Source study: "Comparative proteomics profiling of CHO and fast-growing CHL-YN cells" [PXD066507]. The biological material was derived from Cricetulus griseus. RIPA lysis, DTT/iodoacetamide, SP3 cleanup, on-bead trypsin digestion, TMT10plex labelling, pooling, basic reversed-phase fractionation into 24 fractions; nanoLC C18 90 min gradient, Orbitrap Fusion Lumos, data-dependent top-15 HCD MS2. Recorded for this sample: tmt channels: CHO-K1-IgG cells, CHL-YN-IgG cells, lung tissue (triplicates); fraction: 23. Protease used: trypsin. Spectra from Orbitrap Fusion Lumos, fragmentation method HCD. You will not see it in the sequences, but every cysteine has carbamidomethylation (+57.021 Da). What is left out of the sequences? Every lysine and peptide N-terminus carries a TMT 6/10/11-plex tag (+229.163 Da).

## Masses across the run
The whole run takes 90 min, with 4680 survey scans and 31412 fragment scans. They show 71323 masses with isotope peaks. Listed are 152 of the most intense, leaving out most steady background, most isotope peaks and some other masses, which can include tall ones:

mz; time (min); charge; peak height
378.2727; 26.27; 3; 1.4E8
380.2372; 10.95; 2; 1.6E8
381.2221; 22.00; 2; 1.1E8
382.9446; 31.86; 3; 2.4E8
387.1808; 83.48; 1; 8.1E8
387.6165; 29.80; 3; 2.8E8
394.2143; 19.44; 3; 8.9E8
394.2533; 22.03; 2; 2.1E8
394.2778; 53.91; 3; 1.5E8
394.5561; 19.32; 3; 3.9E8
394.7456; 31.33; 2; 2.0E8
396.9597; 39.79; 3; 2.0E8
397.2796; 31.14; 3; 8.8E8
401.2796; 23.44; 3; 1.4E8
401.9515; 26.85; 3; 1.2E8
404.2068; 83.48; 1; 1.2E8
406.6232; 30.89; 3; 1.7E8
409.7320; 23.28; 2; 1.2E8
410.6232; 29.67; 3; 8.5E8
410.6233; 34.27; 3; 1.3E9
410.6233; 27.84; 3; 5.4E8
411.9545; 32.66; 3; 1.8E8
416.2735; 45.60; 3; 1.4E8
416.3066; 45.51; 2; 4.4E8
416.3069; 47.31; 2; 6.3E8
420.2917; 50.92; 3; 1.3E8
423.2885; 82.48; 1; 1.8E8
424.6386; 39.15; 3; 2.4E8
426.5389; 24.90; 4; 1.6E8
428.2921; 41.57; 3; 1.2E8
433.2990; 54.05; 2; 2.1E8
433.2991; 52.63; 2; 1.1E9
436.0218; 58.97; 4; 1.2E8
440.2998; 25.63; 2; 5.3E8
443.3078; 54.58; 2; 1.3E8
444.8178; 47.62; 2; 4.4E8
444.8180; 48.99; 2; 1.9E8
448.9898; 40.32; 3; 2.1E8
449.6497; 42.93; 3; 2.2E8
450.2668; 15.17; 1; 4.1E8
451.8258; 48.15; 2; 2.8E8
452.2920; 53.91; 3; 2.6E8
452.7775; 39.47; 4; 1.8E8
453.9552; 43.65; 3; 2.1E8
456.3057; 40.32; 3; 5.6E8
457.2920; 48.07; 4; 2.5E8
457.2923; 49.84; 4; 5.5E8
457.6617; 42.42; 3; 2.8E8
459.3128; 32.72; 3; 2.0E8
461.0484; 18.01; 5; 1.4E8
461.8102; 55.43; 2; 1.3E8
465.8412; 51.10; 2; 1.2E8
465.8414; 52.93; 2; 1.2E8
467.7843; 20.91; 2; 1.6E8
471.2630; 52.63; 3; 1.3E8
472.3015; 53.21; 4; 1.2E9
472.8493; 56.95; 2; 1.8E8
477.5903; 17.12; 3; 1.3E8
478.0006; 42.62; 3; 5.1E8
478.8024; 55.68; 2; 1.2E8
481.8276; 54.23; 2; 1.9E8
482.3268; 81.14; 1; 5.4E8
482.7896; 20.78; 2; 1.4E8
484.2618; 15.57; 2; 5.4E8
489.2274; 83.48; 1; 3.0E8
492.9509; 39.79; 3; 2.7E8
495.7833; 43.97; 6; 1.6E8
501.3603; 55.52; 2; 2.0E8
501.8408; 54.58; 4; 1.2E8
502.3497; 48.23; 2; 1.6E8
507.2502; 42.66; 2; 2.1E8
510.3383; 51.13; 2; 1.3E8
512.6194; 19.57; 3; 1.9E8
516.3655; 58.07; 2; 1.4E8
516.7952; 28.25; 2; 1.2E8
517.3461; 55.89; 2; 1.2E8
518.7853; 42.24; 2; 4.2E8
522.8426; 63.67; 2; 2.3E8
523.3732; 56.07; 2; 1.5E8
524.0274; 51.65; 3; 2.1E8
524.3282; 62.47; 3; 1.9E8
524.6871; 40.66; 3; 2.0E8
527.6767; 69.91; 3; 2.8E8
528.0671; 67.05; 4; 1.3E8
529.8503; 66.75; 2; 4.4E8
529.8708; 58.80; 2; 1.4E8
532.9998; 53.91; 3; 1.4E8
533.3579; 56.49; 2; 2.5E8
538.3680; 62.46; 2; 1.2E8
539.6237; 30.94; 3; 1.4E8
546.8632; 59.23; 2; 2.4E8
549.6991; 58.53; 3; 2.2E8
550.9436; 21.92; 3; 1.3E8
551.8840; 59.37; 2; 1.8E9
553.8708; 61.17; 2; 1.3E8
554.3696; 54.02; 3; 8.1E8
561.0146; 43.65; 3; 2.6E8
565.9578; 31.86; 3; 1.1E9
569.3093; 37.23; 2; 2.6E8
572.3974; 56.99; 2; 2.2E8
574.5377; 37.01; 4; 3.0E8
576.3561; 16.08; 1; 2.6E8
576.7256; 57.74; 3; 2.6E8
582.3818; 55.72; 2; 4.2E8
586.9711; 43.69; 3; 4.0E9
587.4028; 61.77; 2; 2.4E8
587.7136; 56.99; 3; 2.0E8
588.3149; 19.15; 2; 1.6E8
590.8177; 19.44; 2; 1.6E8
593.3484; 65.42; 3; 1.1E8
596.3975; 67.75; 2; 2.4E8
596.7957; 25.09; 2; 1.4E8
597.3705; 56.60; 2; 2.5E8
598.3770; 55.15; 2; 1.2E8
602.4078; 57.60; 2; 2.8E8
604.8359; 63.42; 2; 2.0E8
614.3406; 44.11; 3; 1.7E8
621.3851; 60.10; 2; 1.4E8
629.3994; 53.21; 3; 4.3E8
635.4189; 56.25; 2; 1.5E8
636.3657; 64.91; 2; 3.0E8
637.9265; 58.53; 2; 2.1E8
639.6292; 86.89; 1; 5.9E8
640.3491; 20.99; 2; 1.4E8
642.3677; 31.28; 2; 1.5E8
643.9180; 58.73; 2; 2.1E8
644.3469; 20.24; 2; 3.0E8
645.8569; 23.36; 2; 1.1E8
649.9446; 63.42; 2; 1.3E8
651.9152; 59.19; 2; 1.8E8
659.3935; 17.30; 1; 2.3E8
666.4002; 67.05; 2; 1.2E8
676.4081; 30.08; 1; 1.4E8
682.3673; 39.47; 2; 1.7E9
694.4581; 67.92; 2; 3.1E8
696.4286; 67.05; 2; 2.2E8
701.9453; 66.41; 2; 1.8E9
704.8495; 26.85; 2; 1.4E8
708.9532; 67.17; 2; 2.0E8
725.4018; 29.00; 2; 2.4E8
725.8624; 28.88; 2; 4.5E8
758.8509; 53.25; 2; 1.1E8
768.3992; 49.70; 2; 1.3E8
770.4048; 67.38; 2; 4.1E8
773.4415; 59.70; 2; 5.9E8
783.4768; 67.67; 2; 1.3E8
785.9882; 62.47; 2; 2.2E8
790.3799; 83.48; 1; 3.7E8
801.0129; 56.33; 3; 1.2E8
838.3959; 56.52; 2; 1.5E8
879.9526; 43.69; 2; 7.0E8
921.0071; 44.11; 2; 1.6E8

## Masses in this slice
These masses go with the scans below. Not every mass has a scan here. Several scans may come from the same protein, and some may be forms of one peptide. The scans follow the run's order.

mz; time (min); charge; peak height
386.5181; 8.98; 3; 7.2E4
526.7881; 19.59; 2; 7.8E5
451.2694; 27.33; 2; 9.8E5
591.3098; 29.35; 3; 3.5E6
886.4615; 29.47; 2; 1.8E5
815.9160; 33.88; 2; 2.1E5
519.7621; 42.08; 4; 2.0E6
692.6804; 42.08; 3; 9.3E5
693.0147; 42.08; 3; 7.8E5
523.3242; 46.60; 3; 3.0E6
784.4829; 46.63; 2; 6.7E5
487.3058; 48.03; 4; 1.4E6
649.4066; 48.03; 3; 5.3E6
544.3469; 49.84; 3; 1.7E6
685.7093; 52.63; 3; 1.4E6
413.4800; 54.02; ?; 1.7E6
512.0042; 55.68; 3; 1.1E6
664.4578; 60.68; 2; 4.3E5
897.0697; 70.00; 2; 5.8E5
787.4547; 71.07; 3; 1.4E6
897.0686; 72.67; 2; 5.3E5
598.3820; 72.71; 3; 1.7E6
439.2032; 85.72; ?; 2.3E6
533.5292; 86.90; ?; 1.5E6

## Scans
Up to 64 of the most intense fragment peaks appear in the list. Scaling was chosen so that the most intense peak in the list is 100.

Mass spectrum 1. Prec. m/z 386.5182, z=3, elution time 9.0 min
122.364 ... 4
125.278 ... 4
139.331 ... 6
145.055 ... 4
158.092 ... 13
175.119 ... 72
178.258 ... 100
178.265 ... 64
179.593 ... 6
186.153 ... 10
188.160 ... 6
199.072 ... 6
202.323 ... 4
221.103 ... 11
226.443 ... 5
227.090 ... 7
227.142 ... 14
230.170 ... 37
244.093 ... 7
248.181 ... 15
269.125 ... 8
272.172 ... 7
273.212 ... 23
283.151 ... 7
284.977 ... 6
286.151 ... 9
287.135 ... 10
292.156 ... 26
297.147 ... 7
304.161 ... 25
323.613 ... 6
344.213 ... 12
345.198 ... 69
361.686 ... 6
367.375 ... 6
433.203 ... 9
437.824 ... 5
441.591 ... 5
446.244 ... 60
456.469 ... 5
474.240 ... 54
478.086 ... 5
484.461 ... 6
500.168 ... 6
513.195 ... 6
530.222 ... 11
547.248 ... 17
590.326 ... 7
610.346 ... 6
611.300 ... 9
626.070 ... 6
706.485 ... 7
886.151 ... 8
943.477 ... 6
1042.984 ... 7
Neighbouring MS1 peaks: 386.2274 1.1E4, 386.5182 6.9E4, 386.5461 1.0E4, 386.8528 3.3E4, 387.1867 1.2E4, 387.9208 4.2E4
Interpreted peaks: 175.119: y1 | 304.161: y2 | 433.203: y3 | 547.248: y4 | 345.198: b1 | 474.240: b2 | 611.300: b3 | 158.092: y1-17 | 286.151: y2-18 | 287.135: y2-17 | 530.222: y4-17 | 297.147: b3-18(2+) | 446.244: a2 | 244.093: int. NE | 230.170: cleaved tag
Top hit: DEHNEER [high]

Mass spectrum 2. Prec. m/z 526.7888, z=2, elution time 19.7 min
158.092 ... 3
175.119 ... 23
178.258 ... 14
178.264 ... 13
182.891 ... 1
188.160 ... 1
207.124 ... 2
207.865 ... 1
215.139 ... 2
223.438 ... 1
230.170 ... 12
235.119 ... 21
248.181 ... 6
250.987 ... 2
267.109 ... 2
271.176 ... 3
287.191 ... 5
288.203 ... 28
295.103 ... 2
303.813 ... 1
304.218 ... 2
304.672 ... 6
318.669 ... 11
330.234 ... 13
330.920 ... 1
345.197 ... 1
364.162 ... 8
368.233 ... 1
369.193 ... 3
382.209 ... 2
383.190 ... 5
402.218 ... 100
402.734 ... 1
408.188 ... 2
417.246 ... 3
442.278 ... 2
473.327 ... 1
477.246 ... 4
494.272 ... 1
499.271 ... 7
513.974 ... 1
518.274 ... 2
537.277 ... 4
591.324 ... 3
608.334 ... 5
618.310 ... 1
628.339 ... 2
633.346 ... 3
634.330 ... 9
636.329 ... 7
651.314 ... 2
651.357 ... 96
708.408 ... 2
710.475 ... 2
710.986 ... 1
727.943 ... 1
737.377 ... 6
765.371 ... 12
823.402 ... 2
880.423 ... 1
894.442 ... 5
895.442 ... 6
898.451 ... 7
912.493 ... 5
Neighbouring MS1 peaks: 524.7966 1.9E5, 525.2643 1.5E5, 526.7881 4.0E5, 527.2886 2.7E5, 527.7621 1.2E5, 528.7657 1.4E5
Interpreted peaks: 175.119: y1 | 288.203: y2 | 417.246: y3 | 651.357: y5 | 287.191: b1 | 402.218: b2 | 499.271: b3 | 636.329: b4 | 318.669: b4(2+) | 765.371: b5 | 383.190: b5(2+) | 158.092: y1-17 | 271.176: y2-17 | 537.277: y4-17 | 633.346: y5-18 | 634.330: y5-17 | 608.334: a4 | 737.377: a5 | 518.274: prec-17(2+) | 207.124: int. PH-28 | 235.119: int. PH | 267.109: int. HE | 364.162: int. PHE | 477.246: int. PHEL | 230.170: cleaved tag
Top hit: GDPHELR [high]

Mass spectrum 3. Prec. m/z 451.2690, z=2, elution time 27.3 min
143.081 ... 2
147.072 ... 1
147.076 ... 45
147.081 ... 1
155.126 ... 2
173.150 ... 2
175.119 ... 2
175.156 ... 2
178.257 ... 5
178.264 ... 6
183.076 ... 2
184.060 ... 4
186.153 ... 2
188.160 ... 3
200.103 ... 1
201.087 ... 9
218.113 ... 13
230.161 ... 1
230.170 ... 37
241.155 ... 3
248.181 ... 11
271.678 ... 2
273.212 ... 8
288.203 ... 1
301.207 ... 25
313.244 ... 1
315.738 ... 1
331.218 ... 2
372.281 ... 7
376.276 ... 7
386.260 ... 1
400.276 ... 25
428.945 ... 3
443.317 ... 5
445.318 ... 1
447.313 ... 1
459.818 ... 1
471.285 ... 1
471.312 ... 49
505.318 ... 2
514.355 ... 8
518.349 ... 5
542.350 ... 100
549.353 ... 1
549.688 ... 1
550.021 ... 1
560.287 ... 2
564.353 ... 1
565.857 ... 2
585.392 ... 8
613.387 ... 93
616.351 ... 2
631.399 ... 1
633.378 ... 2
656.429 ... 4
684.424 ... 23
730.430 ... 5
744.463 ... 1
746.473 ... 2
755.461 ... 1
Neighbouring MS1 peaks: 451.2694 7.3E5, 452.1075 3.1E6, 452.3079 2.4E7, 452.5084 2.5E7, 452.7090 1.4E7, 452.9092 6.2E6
Interpreted peaks: 147.076: y1 | 218.113: y2 | 301.207: b1 | 400.276: b2 | 471.312: b3 | 542.350: b4 | 613.387: b5 | 684.424: b6 | 755.461: b7 | 200.103: y2-18 | 201.087: y2-17 | 273.212: a1 | 372.281: a2 | 443.317: a3 | 514.355: a4 | 585.392: a5 | 656.429: a6 | 143.081: int. AA | 230.170: cleaved tag
Top hit: AVAAAAAQ [fairly high]

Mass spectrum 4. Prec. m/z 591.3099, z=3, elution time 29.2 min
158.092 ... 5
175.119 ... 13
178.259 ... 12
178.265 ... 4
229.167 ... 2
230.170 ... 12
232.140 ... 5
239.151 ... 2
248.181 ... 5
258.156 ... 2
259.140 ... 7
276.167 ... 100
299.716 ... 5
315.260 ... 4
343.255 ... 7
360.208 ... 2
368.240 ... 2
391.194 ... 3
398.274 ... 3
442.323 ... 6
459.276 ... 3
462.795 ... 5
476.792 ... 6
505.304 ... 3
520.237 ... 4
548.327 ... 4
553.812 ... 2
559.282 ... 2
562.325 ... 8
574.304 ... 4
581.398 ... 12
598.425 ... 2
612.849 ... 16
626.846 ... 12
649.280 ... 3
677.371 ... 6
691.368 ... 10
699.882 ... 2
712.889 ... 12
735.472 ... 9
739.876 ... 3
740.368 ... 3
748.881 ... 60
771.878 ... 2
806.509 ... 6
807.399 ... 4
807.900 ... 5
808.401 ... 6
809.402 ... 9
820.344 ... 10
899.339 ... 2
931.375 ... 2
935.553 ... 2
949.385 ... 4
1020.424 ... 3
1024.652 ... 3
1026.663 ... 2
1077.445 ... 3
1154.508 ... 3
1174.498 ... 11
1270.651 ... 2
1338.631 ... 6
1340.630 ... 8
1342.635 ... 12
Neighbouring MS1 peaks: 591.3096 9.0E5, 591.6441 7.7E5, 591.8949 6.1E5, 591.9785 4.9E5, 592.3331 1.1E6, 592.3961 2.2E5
Interpreted peaks: 175.119: y1 | 276.167: y2 | 391.194: y3 | 520.237: y4 | 649.280: y5 | 820.344: y7 | 949.385: y8 | 1020.424: y9 | 1077.445: y10 | 1174.498: y11 | 343.255: b1 | 442.323: b2 | 598.425: b3 | 299.716: b3(2+) | 476.792: b7(2+) | 505.304: b8(2+) | 562.325: b9(2+) | 626.846: b10(2+) | 691.368: b11(2+) | 748.881: b12(2+) | 158.092: y1-17 | 258.156: y2-18 | 259.140: y2-17 | 931.375: y8-18 | 581.398: b3-17 | 735.472: b5-17 | 368.240: b5-17(2+) | 806.509: b6-17 | 935.553: b7-17 | 553.812: b9-17(2+) | 739.876: b12-18(2+) | 740.368: b12-17(2+) | 315.260: a1 | 230.170: cleaved tag
Top hit: IVRPGAEGNEEDTR [high]

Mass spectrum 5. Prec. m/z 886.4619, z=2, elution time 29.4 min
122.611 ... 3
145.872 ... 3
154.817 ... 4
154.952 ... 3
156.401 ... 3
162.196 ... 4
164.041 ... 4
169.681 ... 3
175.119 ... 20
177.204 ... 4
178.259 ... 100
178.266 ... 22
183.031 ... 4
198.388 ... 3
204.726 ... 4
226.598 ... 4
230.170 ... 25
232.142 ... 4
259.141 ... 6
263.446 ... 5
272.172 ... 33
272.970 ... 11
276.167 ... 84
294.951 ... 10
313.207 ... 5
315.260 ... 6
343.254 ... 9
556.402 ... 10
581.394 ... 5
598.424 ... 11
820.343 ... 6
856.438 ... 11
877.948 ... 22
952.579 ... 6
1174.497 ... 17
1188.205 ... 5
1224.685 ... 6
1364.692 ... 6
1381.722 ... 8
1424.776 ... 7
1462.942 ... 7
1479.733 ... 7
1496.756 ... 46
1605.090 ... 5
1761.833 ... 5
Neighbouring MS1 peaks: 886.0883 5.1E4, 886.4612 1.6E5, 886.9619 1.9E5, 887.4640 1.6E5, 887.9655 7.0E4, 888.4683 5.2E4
Same neutral mass as scan 4, at another charge and at about the same time. The peaks in common include scan 4's b1, b3, y1, y2, y7 and y11.
Interpreted peaks: 175.119: y1 | 276.167: y2 | 820.343: y7 | 1174.497: y11 | 343.254: b1 | 598.424: b3 | 952.579: b7 | 1381.722: b11 | 1496.756: b12 | 259.141: y2-17 | 581.394: b3-17 | 1364.692: b11-17 | 1479.733: b12-17 | 315.260: a1 | 877.948: prec-17(2+) | 230.170: cleaved tag
Top hit: IVRPGAEGNEEDTR [fairly high]

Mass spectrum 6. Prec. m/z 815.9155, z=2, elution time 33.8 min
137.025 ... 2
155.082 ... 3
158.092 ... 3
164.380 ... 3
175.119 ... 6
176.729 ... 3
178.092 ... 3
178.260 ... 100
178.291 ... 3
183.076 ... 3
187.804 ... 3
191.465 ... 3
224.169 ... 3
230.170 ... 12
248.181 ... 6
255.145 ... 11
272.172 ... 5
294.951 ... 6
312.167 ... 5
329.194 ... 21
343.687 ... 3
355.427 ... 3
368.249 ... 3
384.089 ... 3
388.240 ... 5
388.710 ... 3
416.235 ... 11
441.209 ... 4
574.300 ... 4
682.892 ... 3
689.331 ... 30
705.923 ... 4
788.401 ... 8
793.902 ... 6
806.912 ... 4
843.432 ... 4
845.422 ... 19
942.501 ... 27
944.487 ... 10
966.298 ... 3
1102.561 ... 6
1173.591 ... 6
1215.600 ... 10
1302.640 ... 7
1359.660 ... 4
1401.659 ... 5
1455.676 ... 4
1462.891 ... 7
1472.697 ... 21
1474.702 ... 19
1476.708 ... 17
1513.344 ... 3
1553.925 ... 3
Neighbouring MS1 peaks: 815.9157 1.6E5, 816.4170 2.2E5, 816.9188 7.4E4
Interpreted peaks: 175.119: y1 | 272.172: y2 | 329.194: y3 | 843.432: y9 | 942.501: y10 | 1215.600: y13 | 416.235: b2 | 574.300: b4 | 689.331: b5 | 788.401: b6 | 845.422: b7 | 944.487: b8 | 1102.561: b10 | 1173.591: b11 | 1302.640: b12 | 1359.660: b13 | 158.092: y1-17 | 255.145: y2-17 | 312.167: y3-17 | 441.209: y4-17 | 388.240: a2 | 806.912: prec-18(2+) | 155.082: int. GP | 230.170: cleaved tag
Top hit: GETGDVGVTGAEGPR [high]

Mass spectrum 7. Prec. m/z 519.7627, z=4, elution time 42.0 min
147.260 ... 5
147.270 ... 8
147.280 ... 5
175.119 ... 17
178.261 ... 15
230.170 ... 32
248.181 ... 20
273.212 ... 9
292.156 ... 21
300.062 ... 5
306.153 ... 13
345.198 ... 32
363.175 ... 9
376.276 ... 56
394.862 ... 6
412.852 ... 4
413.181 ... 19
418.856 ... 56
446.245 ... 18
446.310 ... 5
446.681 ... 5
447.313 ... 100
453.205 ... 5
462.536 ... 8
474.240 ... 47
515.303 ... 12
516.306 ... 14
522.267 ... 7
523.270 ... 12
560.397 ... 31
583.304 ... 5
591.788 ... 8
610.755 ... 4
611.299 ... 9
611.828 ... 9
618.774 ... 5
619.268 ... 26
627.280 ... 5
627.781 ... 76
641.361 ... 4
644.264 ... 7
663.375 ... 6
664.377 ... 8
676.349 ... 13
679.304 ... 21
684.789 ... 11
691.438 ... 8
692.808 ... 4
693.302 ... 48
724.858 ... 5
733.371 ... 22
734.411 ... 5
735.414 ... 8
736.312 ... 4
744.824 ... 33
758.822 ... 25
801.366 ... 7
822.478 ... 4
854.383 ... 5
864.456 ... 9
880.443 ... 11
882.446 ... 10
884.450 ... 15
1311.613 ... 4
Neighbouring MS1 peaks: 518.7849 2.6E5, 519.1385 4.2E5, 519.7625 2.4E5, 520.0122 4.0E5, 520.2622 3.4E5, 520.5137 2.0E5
Compared with scan 1, this peptide measures about 918.49 Da heavier. Recurring here: that scan's b1, b2 and b3.
Interpreted peaks: 376.276: y1 | 447.313: y2 | 560.397: y3 | 691.438: y4 | 822.478: y5 | 611.828: y8(2+) | 676.349: y9(2+) | 733.371: y10(2+) | 345.198: b1 | 474.240: b2 | 611.299: b3 | 306.153: b3(2+) | 363.175: b4(2+) | 854.383: b5 | 627.781: b8(2+) | 418.856: b8(3+) | 693.302: b9(2+) | 462.536: b9(3+) | 758.822: b10(2+) | 724.858: y10-17(2+) | 618.774: b8-18(2+) | 619.268: b8-17(2+) | 684.789: b9-17(2+) | 446.245: a2 | 583.304: a3 | 230.170: cleaved tag
Top hit: DEHNEERDMMLAK [high]

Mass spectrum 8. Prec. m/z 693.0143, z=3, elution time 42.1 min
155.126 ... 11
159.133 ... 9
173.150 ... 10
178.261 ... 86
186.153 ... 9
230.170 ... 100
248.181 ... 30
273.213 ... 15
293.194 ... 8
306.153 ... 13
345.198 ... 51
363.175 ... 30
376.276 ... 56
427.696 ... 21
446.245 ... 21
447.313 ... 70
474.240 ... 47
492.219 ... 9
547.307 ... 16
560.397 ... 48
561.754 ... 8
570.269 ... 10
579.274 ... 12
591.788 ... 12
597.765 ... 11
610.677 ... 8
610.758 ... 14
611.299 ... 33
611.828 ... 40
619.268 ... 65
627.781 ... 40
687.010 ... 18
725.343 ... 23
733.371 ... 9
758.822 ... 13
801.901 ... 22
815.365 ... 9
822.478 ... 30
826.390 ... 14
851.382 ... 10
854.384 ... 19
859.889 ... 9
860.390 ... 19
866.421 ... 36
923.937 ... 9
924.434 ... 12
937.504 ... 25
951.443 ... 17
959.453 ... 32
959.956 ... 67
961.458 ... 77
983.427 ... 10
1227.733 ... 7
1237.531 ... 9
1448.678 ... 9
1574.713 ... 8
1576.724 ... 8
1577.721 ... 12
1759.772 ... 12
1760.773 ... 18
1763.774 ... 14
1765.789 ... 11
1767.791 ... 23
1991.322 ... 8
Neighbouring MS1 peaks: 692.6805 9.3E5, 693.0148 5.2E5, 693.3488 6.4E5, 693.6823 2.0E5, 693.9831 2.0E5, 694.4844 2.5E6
Interpreted peaks: 376.276: y1 | 447.313: y2 | 560.397: y3 | 822.478: y5 | 937.504: y6 | 547.307: y7(2+) | 611.828: y8(2+) | 733.371: y10(2+) | 801.901: y11(2+) | 866.421: y12(2+) | 345.198: b1 | 474.240: b2 | 611.299: b3 | 306.153: b3(2+) | 725.343: b4 | 363.175: b4(2+) | 854.384: b5 | 427.696: b5(2+) | 983.427: b6 | 492.219: b6(2+) | 570.269: b7(2+) | 627.781: b8(2+) | 758.822: b10(2+) | 815.365: b11(2+) | 561.754: b7-17(2+) | 1237.531: b8-17 | 619.268: b8-17(2+) | 446.245: a2 | 826.390: a5 | 687.010: prec-17(3+) | 230.170: cleaved tag
Top hit: DEHNEERDMMLAK via the M+1 peak [high]

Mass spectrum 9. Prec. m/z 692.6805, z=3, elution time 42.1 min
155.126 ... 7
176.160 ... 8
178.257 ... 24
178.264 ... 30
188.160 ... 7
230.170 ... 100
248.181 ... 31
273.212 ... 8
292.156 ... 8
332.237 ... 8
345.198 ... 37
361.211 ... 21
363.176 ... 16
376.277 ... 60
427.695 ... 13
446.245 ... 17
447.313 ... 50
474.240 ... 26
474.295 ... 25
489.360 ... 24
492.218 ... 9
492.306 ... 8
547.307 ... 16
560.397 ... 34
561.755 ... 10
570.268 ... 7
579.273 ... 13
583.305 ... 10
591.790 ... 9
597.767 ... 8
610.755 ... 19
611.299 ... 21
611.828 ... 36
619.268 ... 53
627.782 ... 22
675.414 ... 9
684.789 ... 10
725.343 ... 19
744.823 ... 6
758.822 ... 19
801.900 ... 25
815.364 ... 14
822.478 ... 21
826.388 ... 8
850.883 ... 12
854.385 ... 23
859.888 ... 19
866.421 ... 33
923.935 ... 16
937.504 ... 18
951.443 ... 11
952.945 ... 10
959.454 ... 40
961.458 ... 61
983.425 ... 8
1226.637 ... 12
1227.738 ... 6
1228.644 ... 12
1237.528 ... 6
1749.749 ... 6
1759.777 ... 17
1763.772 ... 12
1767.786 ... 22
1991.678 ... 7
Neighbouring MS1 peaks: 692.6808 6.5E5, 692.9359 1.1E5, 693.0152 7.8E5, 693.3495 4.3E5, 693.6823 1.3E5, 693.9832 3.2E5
The same neutral mass as scan 7, at another charge and at about the same time. The peaks in common include scan 7's b5, b8(2+), b10(2+), y1, y2, y3, y5 and y8(2+).
Interpreted peaks: 376.277: y1 | 447.313: y2 | 560.397: y3 | 822.478: y5 | 937.504: y6 | 547.307: y7(2+) | 611.828: y8(2+) | 801.900: y11(2+) | 866.421: y12(2+) | 345.198: b1 | 474.240: b2 | 611.299: b3 | 725.343: b4 | 363.176: b4(2+) | 854.385: b5 | 427.695: b5(2+) | 983.425: b6 | 492.218: b6(2+) | 570.268: b7(2+) | 627.782: b8(2+) | 758.822: b10(2+) | 815.364: b11(2+) | 850.883: b12(2+) | 561.755: b7-17(2+) | 1237.528: b8-17 | 619.268: b8-17(2+) | 684.789: b9-17(2+) | 446.245: a2 | 583.305: a3 | 826.388: a5 | 230.170: cleaved tag
Top hit: DEHNEERDMMLAK [high]

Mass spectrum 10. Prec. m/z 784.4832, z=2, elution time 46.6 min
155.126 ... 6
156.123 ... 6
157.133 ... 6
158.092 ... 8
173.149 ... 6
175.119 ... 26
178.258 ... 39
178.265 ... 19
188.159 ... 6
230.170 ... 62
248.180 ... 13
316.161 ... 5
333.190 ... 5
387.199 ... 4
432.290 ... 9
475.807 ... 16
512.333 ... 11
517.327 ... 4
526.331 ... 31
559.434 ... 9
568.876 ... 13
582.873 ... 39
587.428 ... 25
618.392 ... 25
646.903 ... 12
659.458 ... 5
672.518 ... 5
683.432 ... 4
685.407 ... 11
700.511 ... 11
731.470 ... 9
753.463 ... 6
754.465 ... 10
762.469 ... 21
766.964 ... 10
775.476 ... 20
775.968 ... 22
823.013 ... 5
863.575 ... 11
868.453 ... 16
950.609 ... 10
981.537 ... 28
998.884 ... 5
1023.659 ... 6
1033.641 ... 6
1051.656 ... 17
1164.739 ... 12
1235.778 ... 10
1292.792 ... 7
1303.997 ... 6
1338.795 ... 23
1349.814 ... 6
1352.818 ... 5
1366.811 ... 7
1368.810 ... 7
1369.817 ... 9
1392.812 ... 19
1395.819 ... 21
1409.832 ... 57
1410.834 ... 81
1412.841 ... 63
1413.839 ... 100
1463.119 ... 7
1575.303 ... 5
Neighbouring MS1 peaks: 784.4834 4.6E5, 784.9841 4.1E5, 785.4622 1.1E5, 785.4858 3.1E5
Interpreted peaks: 175.119: y1 | 333.190: y3 | 868.453: y8 | 981.537: y9 | 587.428: b1 | 700.511: b2 | 863.575: b3 | 950.609: b4 | 1051.656: b5 | 526.331: b5(2+) | 1164.739: b6 | 582.873: b6(2+) | 1235.778: b7 | 618.392: b7(2+) | 1292.792: b8 | 646.903: b8(2+) | 158.092: y1-17 | 316.161: y3-17 | 387.199: y4-17 | 1033.641: b5-18 | 517.327: b5-18(2+) | 559.434: a1 | 672.518: a2 | 1023.659: a5 | 775.476: prec-18(2+) | 775.968: prec-17(2+) | 230.170: cleaved tag
Top hit: KIYSTLAGTR [high]

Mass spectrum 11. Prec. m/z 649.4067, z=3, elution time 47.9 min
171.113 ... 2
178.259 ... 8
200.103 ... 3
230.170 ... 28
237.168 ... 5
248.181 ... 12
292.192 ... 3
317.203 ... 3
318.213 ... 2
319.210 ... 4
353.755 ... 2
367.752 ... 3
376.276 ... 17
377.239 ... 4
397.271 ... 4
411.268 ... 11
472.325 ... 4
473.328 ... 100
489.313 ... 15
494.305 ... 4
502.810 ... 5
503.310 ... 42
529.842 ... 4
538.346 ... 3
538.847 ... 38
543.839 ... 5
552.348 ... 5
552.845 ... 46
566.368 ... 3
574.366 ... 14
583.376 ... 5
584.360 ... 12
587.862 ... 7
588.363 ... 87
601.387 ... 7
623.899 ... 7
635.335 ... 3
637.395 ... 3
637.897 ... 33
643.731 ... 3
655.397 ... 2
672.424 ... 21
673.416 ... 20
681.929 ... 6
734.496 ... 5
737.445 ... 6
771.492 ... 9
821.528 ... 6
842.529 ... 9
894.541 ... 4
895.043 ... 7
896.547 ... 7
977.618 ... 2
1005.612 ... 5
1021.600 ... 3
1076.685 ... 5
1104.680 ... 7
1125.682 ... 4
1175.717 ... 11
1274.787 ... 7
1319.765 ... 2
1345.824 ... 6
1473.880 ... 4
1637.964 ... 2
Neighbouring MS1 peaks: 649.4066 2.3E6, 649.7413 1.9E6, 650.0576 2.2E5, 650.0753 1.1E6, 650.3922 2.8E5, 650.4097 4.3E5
Interpreted peaks: 376.276: y1 | 473.328: y2 | 237.168: y2(2+) | 601.387: y3 | 672.424: y4 | 771.492: y5 | 842.529: y6 | 1125.682: y9 | 377.239: b1 | 734.496: b2 | 367.752: b2(2+) | 821.528: b3 | 411.268: b3(2+) | 1005.612: b5 | 503.310: b5(2+) | 1104.680: b6 | 552.845: b6(2+) | 1175.717: b7 | 588.363: b7(2+) | 1274.787: b8 | 637.897: b8(2+) | 1345.824: b9 | 673.416: b9(2+) | 1473.880: b10 | 737.445: b10(2+) | 583.376: y3-18 | 584.360: y3-17 | 655.397: y4-17 | 494.305: b5-18(2+) | 543.839: b6-18(2+) | 977.618: a5 | 1076.685: a6 | 643.731: prec-17(3+) | 171.113: int. VA | 200.103: int. AQ | 230.170: cleaved tag
Top hit: FKSPSVAVAQPK [high]

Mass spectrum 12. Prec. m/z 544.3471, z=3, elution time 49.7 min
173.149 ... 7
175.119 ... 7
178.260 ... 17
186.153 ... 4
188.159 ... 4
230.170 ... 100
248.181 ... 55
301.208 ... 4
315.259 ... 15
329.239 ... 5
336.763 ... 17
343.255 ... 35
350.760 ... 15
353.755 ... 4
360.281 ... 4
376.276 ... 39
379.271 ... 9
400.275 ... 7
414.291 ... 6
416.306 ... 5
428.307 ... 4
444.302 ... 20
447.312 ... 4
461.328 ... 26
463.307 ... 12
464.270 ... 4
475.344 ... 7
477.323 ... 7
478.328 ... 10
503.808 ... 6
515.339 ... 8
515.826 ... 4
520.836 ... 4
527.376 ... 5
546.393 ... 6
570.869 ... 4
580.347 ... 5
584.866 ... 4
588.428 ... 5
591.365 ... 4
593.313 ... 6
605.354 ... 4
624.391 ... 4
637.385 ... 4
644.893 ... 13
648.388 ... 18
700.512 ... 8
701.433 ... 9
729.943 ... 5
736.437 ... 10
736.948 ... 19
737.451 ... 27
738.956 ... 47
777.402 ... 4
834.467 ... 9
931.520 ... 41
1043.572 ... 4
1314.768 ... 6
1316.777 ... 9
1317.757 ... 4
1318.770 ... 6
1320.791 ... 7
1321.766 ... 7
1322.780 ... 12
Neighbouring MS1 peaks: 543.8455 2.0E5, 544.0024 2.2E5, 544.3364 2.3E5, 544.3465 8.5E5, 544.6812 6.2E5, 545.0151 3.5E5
Interpreted peaks: 376.276: y1 | 463.307: y2 | 591.365: y3 | 648.388: y4 | 834.467: y5 | 931.520: y6 | 644.893: y7(2+) | 343.255: b1 | 700.512: b2 | 350.760: b2(2+) | 520.836: b5(2+) | 584.866: b6(2+) | 315.259: a1 | 230.170: cleaved tag
Top hit: LKPWGQSK [high]

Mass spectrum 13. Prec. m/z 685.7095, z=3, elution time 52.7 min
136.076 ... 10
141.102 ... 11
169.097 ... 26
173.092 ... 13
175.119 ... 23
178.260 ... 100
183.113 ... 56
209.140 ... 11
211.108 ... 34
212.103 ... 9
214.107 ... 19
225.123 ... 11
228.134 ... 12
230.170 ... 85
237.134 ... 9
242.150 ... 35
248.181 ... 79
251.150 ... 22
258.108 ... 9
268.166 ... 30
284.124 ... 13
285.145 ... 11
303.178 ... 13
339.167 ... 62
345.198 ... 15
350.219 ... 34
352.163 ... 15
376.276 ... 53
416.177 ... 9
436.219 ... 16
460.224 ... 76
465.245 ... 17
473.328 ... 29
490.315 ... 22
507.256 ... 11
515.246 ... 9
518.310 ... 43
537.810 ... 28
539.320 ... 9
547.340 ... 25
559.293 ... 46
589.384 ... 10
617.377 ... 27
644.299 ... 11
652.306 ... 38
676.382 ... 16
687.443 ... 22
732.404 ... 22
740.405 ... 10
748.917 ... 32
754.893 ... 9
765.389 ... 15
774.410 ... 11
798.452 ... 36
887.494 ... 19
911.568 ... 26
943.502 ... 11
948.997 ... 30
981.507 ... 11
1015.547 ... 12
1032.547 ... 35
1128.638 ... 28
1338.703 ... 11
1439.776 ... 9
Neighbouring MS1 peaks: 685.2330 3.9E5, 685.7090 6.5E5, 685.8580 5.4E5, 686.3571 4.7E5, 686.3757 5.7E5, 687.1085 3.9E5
Interpreted peaks: 376.276: y1 | 490.315: y2 | 547.340: y3 | 676.382: y4 | 537.810: y7(2+) | 748.917: y11(2+) | 798.452: y12(2+) | 345.198: b1 | 460.224: b2 | 559.293: b3 | 981.507: b7 | 754.893: b11(2+) | 740.405: y11-17(2+) | 230.170: cleaved tag
Top hit: DDVPPLDREIEGNK [high]

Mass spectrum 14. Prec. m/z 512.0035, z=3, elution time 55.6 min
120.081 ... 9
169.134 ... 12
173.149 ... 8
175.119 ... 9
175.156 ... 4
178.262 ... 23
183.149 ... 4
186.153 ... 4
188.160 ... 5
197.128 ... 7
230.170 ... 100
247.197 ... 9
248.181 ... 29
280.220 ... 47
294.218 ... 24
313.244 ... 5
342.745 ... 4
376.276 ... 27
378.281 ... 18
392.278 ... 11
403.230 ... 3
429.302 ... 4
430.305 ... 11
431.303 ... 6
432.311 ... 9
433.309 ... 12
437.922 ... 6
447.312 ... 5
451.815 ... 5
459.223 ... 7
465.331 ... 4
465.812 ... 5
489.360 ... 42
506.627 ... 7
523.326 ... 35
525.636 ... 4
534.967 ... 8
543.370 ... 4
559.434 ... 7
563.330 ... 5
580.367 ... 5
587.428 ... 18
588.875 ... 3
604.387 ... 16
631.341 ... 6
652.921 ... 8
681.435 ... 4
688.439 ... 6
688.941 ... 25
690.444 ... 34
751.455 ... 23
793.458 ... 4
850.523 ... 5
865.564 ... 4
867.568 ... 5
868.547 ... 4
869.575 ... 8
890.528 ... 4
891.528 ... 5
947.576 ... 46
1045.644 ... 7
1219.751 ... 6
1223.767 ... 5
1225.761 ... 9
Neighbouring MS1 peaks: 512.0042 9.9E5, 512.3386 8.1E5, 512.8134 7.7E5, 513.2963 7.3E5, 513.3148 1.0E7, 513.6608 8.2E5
Interpreted peaks: 376.276: y1 | 489.360: y2 | 604.387: y3 | 751.455: y4 | 850.523: y5 | 947.576: y6 | 587.428: b1 | 294.218: b1(2+) | 342.745: b2(2+) | 392.278: b3(2+) | 465.812: b4(2+) | 1045.644: b5 | 523.326: b5(2+) | 559.434: a1 | 459.223: int. PVFD | 120.081: Imm-F | 230.170: cleaved tag
Top hit: KPVFDLK [high]

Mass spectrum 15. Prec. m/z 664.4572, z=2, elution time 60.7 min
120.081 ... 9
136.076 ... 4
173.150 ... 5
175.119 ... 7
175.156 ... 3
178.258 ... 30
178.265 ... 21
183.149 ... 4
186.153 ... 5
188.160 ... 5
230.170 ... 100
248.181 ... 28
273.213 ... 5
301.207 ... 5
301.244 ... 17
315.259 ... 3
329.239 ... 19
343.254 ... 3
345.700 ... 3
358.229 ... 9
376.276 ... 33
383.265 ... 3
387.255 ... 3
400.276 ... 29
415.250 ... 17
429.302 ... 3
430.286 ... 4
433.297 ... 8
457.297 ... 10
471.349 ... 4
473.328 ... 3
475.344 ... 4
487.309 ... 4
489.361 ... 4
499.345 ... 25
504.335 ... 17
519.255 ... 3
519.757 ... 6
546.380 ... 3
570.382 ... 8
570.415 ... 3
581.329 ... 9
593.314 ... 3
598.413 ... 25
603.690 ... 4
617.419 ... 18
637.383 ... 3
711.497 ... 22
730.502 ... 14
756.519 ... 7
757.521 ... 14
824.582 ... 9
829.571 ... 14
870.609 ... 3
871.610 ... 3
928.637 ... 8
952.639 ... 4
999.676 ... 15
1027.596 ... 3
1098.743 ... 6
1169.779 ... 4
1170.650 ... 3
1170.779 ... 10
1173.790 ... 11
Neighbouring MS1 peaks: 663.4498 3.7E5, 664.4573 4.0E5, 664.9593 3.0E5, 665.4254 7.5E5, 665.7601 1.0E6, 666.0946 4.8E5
Interpreted peaks: 376.276: y1 | 504.335: y2 | 617.419: y3 | 730.502: y4 | 829.571: y5 | 928.637: y6 | 999.676: y7 | 329.239: b1 | 400.276: b2 | 499.345: b3 | 598.413: b4 | 711.497: b5 | 824.582: b6 | 952.639: b7 | 487.309: y2-17 | 301.244: a1 | 471.349: a3 | 570.415: a4 | 383.265: int. AVVL | 230.170: cleaved tag
Top hit: VAVVLIQK [high]

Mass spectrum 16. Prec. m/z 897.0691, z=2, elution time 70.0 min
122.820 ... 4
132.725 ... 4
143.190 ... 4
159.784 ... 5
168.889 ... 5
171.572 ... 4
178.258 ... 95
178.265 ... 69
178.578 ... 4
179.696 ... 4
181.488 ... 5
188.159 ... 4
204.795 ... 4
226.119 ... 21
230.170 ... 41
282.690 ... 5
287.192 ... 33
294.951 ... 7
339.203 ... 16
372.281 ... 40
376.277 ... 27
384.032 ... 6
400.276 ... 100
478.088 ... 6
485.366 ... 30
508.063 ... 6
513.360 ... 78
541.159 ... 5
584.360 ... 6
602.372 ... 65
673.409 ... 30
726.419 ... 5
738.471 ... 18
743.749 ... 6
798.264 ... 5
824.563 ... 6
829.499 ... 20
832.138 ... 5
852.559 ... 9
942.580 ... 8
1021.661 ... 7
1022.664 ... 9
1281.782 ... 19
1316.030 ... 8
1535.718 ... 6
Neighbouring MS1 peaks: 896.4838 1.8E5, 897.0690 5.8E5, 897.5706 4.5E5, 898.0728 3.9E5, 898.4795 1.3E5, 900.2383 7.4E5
Interpreted peaks: 376.277: y1 | 602.372: y3 | 673.409: y4 | 829.499: y6 | 942.580: y7 | 287.192: b1 | 400.276: b2 | 513.360: b3 | 738.471: b5 | 1021.661: b8 | 584.360: y3-18 | 372.281: a2 | 485.366: a3 | 226.119: int. PQ | 339.203: int. IPQ | 230.170: cleaved tag
Top hit: GLIPQLIGVAPEK [medium]; or GLLPQLLGVAPEK [very low]
These differ only by I and L, which have the same mass.

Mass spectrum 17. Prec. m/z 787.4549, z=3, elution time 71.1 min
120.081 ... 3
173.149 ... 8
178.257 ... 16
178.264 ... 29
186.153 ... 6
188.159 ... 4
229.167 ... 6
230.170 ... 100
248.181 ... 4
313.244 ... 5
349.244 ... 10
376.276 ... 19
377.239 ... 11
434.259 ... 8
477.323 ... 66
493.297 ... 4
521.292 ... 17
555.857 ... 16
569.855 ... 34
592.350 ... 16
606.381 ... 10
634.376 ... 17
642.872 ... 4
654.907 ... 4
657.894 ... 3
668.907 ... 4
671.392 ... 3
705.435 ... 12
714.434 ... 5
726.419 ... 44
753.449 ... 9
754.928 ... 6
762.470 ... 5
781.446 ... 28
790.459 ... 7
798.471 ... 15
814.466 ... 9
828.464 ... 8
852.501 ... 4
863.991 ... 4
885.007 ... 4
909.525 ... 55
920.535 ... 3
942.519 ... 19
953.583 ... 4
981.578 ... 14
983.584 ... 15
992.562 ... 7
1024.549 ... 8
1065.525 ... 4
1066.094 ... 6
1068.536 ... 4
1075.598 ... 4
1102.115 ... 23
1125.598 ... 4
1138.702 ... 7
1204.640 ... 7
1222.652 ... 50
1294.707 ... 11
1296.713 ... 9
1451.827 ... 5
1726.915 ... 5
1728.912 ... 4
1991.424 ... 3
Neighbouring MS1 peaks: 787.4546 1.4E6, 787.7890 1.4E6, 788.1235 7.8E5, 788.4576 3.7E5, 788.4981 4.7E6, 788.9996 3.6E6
Interpreted peaks: 376.276: y1 | 477.323: y2 | 592.350: y3 | 705.435: y4 | 852.501: y5 | 909.525: y6 | 1024.549: y7 | 1125.598: y8 | 1222.652: y9 | 790.459: y10(2+) | 863.991: y11(2+) | 920.535: y12(2+) | 992.562: y14(2+) | 377.239: b1 | 434.259: b2 | 521.292: b3 | 634.376: b4 | 781.446: b5 | 1138.702: b6 | 569.855: b6(2+) | 668.907: b8(2+) | 1451.827: b9 | 726.419: b9(2+) | 754.928: b10(2+) | 828.464: b11(2+) | 885.007: b12(2+) | 942.519: b13(2+) | 1204.640: y9-18 | 349.244: a1 | 493.297: a3 | 606.381: a4 | 753.449: a5 | 671.392: int. KPTD | 120.081: Imm-F | 230.170: cleaved tag
Top hit: FGSLFKPTDGFLDTK [high]

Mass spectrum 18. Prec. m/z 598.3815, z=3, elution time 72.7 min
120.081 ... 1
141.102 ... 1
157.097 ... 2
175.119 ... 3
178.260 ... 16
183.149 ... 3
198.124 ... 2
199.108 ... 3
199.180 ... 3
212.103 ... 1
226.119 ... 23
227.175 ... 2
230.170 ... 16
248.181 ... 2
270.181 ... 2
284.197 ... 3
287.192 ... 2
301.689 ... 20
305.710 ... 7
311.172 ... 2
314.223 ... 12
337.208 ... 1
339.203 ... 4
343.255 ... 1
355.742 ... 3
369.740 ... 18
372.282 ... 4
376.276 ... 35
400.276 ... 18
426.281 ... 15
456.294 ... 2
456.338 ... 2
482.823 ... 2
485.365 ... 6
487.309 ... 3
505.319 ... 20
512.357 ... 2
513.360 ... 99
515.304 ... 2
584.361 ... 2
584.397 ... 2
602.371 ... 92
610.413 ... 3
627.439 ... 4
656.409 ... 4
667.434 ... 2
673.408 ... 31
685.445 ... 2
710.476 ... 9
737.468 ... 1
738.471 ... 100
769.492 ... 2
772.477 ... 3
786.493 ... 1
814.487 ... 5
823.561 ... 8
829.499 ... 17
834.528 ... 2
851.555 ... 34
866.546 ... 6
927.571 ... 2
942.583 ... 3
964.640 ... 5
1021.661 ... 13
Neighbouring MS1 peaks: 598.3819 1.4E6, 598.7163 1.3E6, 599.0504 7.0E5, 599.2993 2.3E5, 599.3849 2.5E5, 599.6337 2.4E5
Interpreted peaks: 376.276: y1 | 505.319: y2 | 602.371: y3 | 301.689: y3(2+) | 673.408: y4 | 337.208: y4(2+) | 772.477: y5 | 829.499: y6 | 942.583: y7 | 287.192: b1 | 400.276: b2 | 513.360: b3 | 610.413: b4 | 738.471: b5 | 851.555: b6 | 964.640: b7 | 1021.661: b8 | 487.309: y2-18 | 584.361: y3-18 | 834.528: b6-17 | 372.282: a2 | 485.365: a3 | 710.476: a5 | 823.561: a6 | 157.097: int. GV | 198.124: int. PQ-28 | 199.180: int. LI-28 | 226.119: int. PQ | 227.175: int. LI | 270.181: int. IGV | 284.197: int. LIG | 339.203: int. IPQ | 230.170: cleaved tag
Top hit: GLIPQLIGVAPEK [medium]; or GLLPQLLGVAPEK [very low]
These differ only by I and L, which have the same mass.
Likely interfering peptide: LLGATELPIVTPALR/3 at m/z 598.37, with 175.119: y1 | 456.294: y4 | 456.338: b2 | 584.397: b4 | 656.409: y6 | 685.445: b5 | 769.492: y7 | 814.487: b6 | 866.546: y8 | 927.571: b7

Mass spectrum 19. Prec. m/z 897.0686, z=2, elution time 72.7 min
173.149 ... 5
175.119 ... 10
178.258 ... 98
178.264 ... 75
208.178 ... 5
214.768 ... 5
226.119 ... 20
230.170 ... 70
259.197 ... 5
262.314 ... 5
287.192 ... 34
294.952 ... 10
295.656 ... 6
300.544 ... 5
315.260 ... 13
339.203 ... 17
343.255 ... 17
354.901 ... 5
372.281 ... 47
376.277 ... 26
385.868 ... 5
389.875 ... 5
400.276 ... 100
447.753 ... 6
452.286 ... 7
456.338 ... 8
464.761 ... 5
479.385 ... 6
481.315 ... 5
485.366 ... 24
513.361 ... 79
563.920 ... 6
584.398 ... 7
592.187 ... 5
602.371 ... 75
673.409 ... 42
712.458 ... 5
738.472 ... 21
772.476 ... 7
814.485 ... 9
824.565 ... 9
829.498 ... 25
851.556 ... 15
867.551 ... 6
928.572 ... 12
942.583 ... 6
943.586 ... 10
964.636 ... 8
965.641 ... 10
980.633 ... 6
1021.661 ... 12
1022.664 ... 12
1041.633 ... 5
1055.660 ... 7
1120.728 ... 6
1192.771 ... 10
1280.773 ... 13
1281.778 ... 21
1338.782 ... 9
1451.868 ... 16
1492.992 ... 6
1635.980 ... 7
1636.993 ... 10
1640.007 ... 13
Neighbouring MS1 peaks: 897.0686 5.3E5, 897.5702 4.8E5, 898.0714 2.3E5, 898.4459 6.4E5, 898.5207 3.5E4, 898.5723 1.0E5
Interpreted peaks: 376.277: y1 | 602.371: y3 | 673.409: y4 | 772.476: y5 | 829.498: y6 | 942.583: y7 | 1055.660: y8 | 1280.773: y10 | 287.192: b1 | 400.276: b2 | 513.361: b3 | 738.472: b5 | 851.556: b6 | 964.636: b7 | 1021.661: b8 | 1120.728: b9 | 259.197: a1 | 372.281: a2 | 485.366: a3 | 226.119: int. PQ | 339.203: int. IPQ | 452.286: int. LIPQ | 230.170: cleaved tag | 1022.664: b8 M+1
Top hit: GLIPQLIGVAPEK [medium]; or GLLPQLLGVAPEK [very low]
These differ only by I and L, which have the same mass.

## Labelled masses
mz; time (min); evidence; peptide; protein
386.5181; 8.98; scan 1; DEHNEER; Mcm5
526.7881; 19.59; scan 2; GDPHELR; Slc25a12
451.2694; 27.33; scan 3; AVAAAAAQ; Slc25a12
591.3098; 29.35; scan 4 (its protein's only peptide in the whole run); IVRPGAEGNEEDTR; Os9 (rests on one peptide)
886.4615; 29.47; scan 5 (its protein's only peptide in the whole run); IVRPGAEGNEEDTR; Os9 (rests on one peptide)
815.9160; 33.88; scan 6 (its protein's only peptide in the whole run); GETGDVGVTGAEGPR; Adipoq (rests on one peptide)
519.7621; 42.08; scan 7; DEHNEERDMMLAK; Mcm5
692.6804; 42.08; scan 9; DEHNEERDMMLAK; Mcm5
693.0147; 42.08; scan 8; DEHNEERDMMLAK via the M+1 peak; Mcm5
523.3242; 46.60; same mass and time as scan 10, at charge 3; KIYSTLAGTR; Slc25a12
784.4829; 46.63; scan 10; KIYSTLAGTR; Slc25a12
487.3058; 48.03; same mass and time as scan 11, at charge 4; FKSPSVAVAQPK; Slc25a12
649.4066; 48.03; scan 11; FKSPSVAVAQPK; Slc25a12
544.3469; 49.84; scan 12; LKPWGQSK; Nusap1
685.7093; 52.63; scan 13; DDVPPLDREIEGNK; Clcn5
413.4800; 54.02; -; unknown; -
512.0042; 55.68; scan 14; KPVFDLK; Nusap1
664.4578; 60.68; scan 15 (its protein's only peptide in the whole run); VAVVLIQK; Trappc11 (rests on one peptide)
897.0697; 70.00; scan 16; GLIPQLIGVAPEK (I or L uncertain); Slc25a12
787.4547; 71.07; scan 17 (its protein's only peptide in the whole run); FGSLFKPTDGFLDTK; Pros1 (rests on one peptide)
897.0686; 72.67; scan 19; GLIPQLIGVAPEK (I or L uncertain); Slc25a12
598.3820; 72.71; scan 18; GLIPQLIGVAPEK (I or L uncertain); Slc25a12
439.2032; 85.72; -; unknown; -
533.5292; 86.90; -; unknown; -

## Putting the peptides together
- Scans 1, 7, 8 and 9: 2 peptides of DNA replication licensing factor MCM5 (Mcm5, A0A9J7FTT2). These scans cover residues 557-569 of its 769 residues.
- Scans 2, 3, 10, 11, 16, 18 and 19: 5 peptides of Calcium-binding mitochondrial carrier protein Aralar1 isoform X2 (Slc25a12, A0A8C2LM56). These scans cover residues 11-17, 234-243, 391-403 and 660-679 of its 679 residues.
- Scans 12 and 14: 2 peptides of Nucleolar and spindle-associated protein 1 (Nusap1, G3H104). These scans cover residues 361-367 and 383-390 of its 448 residues.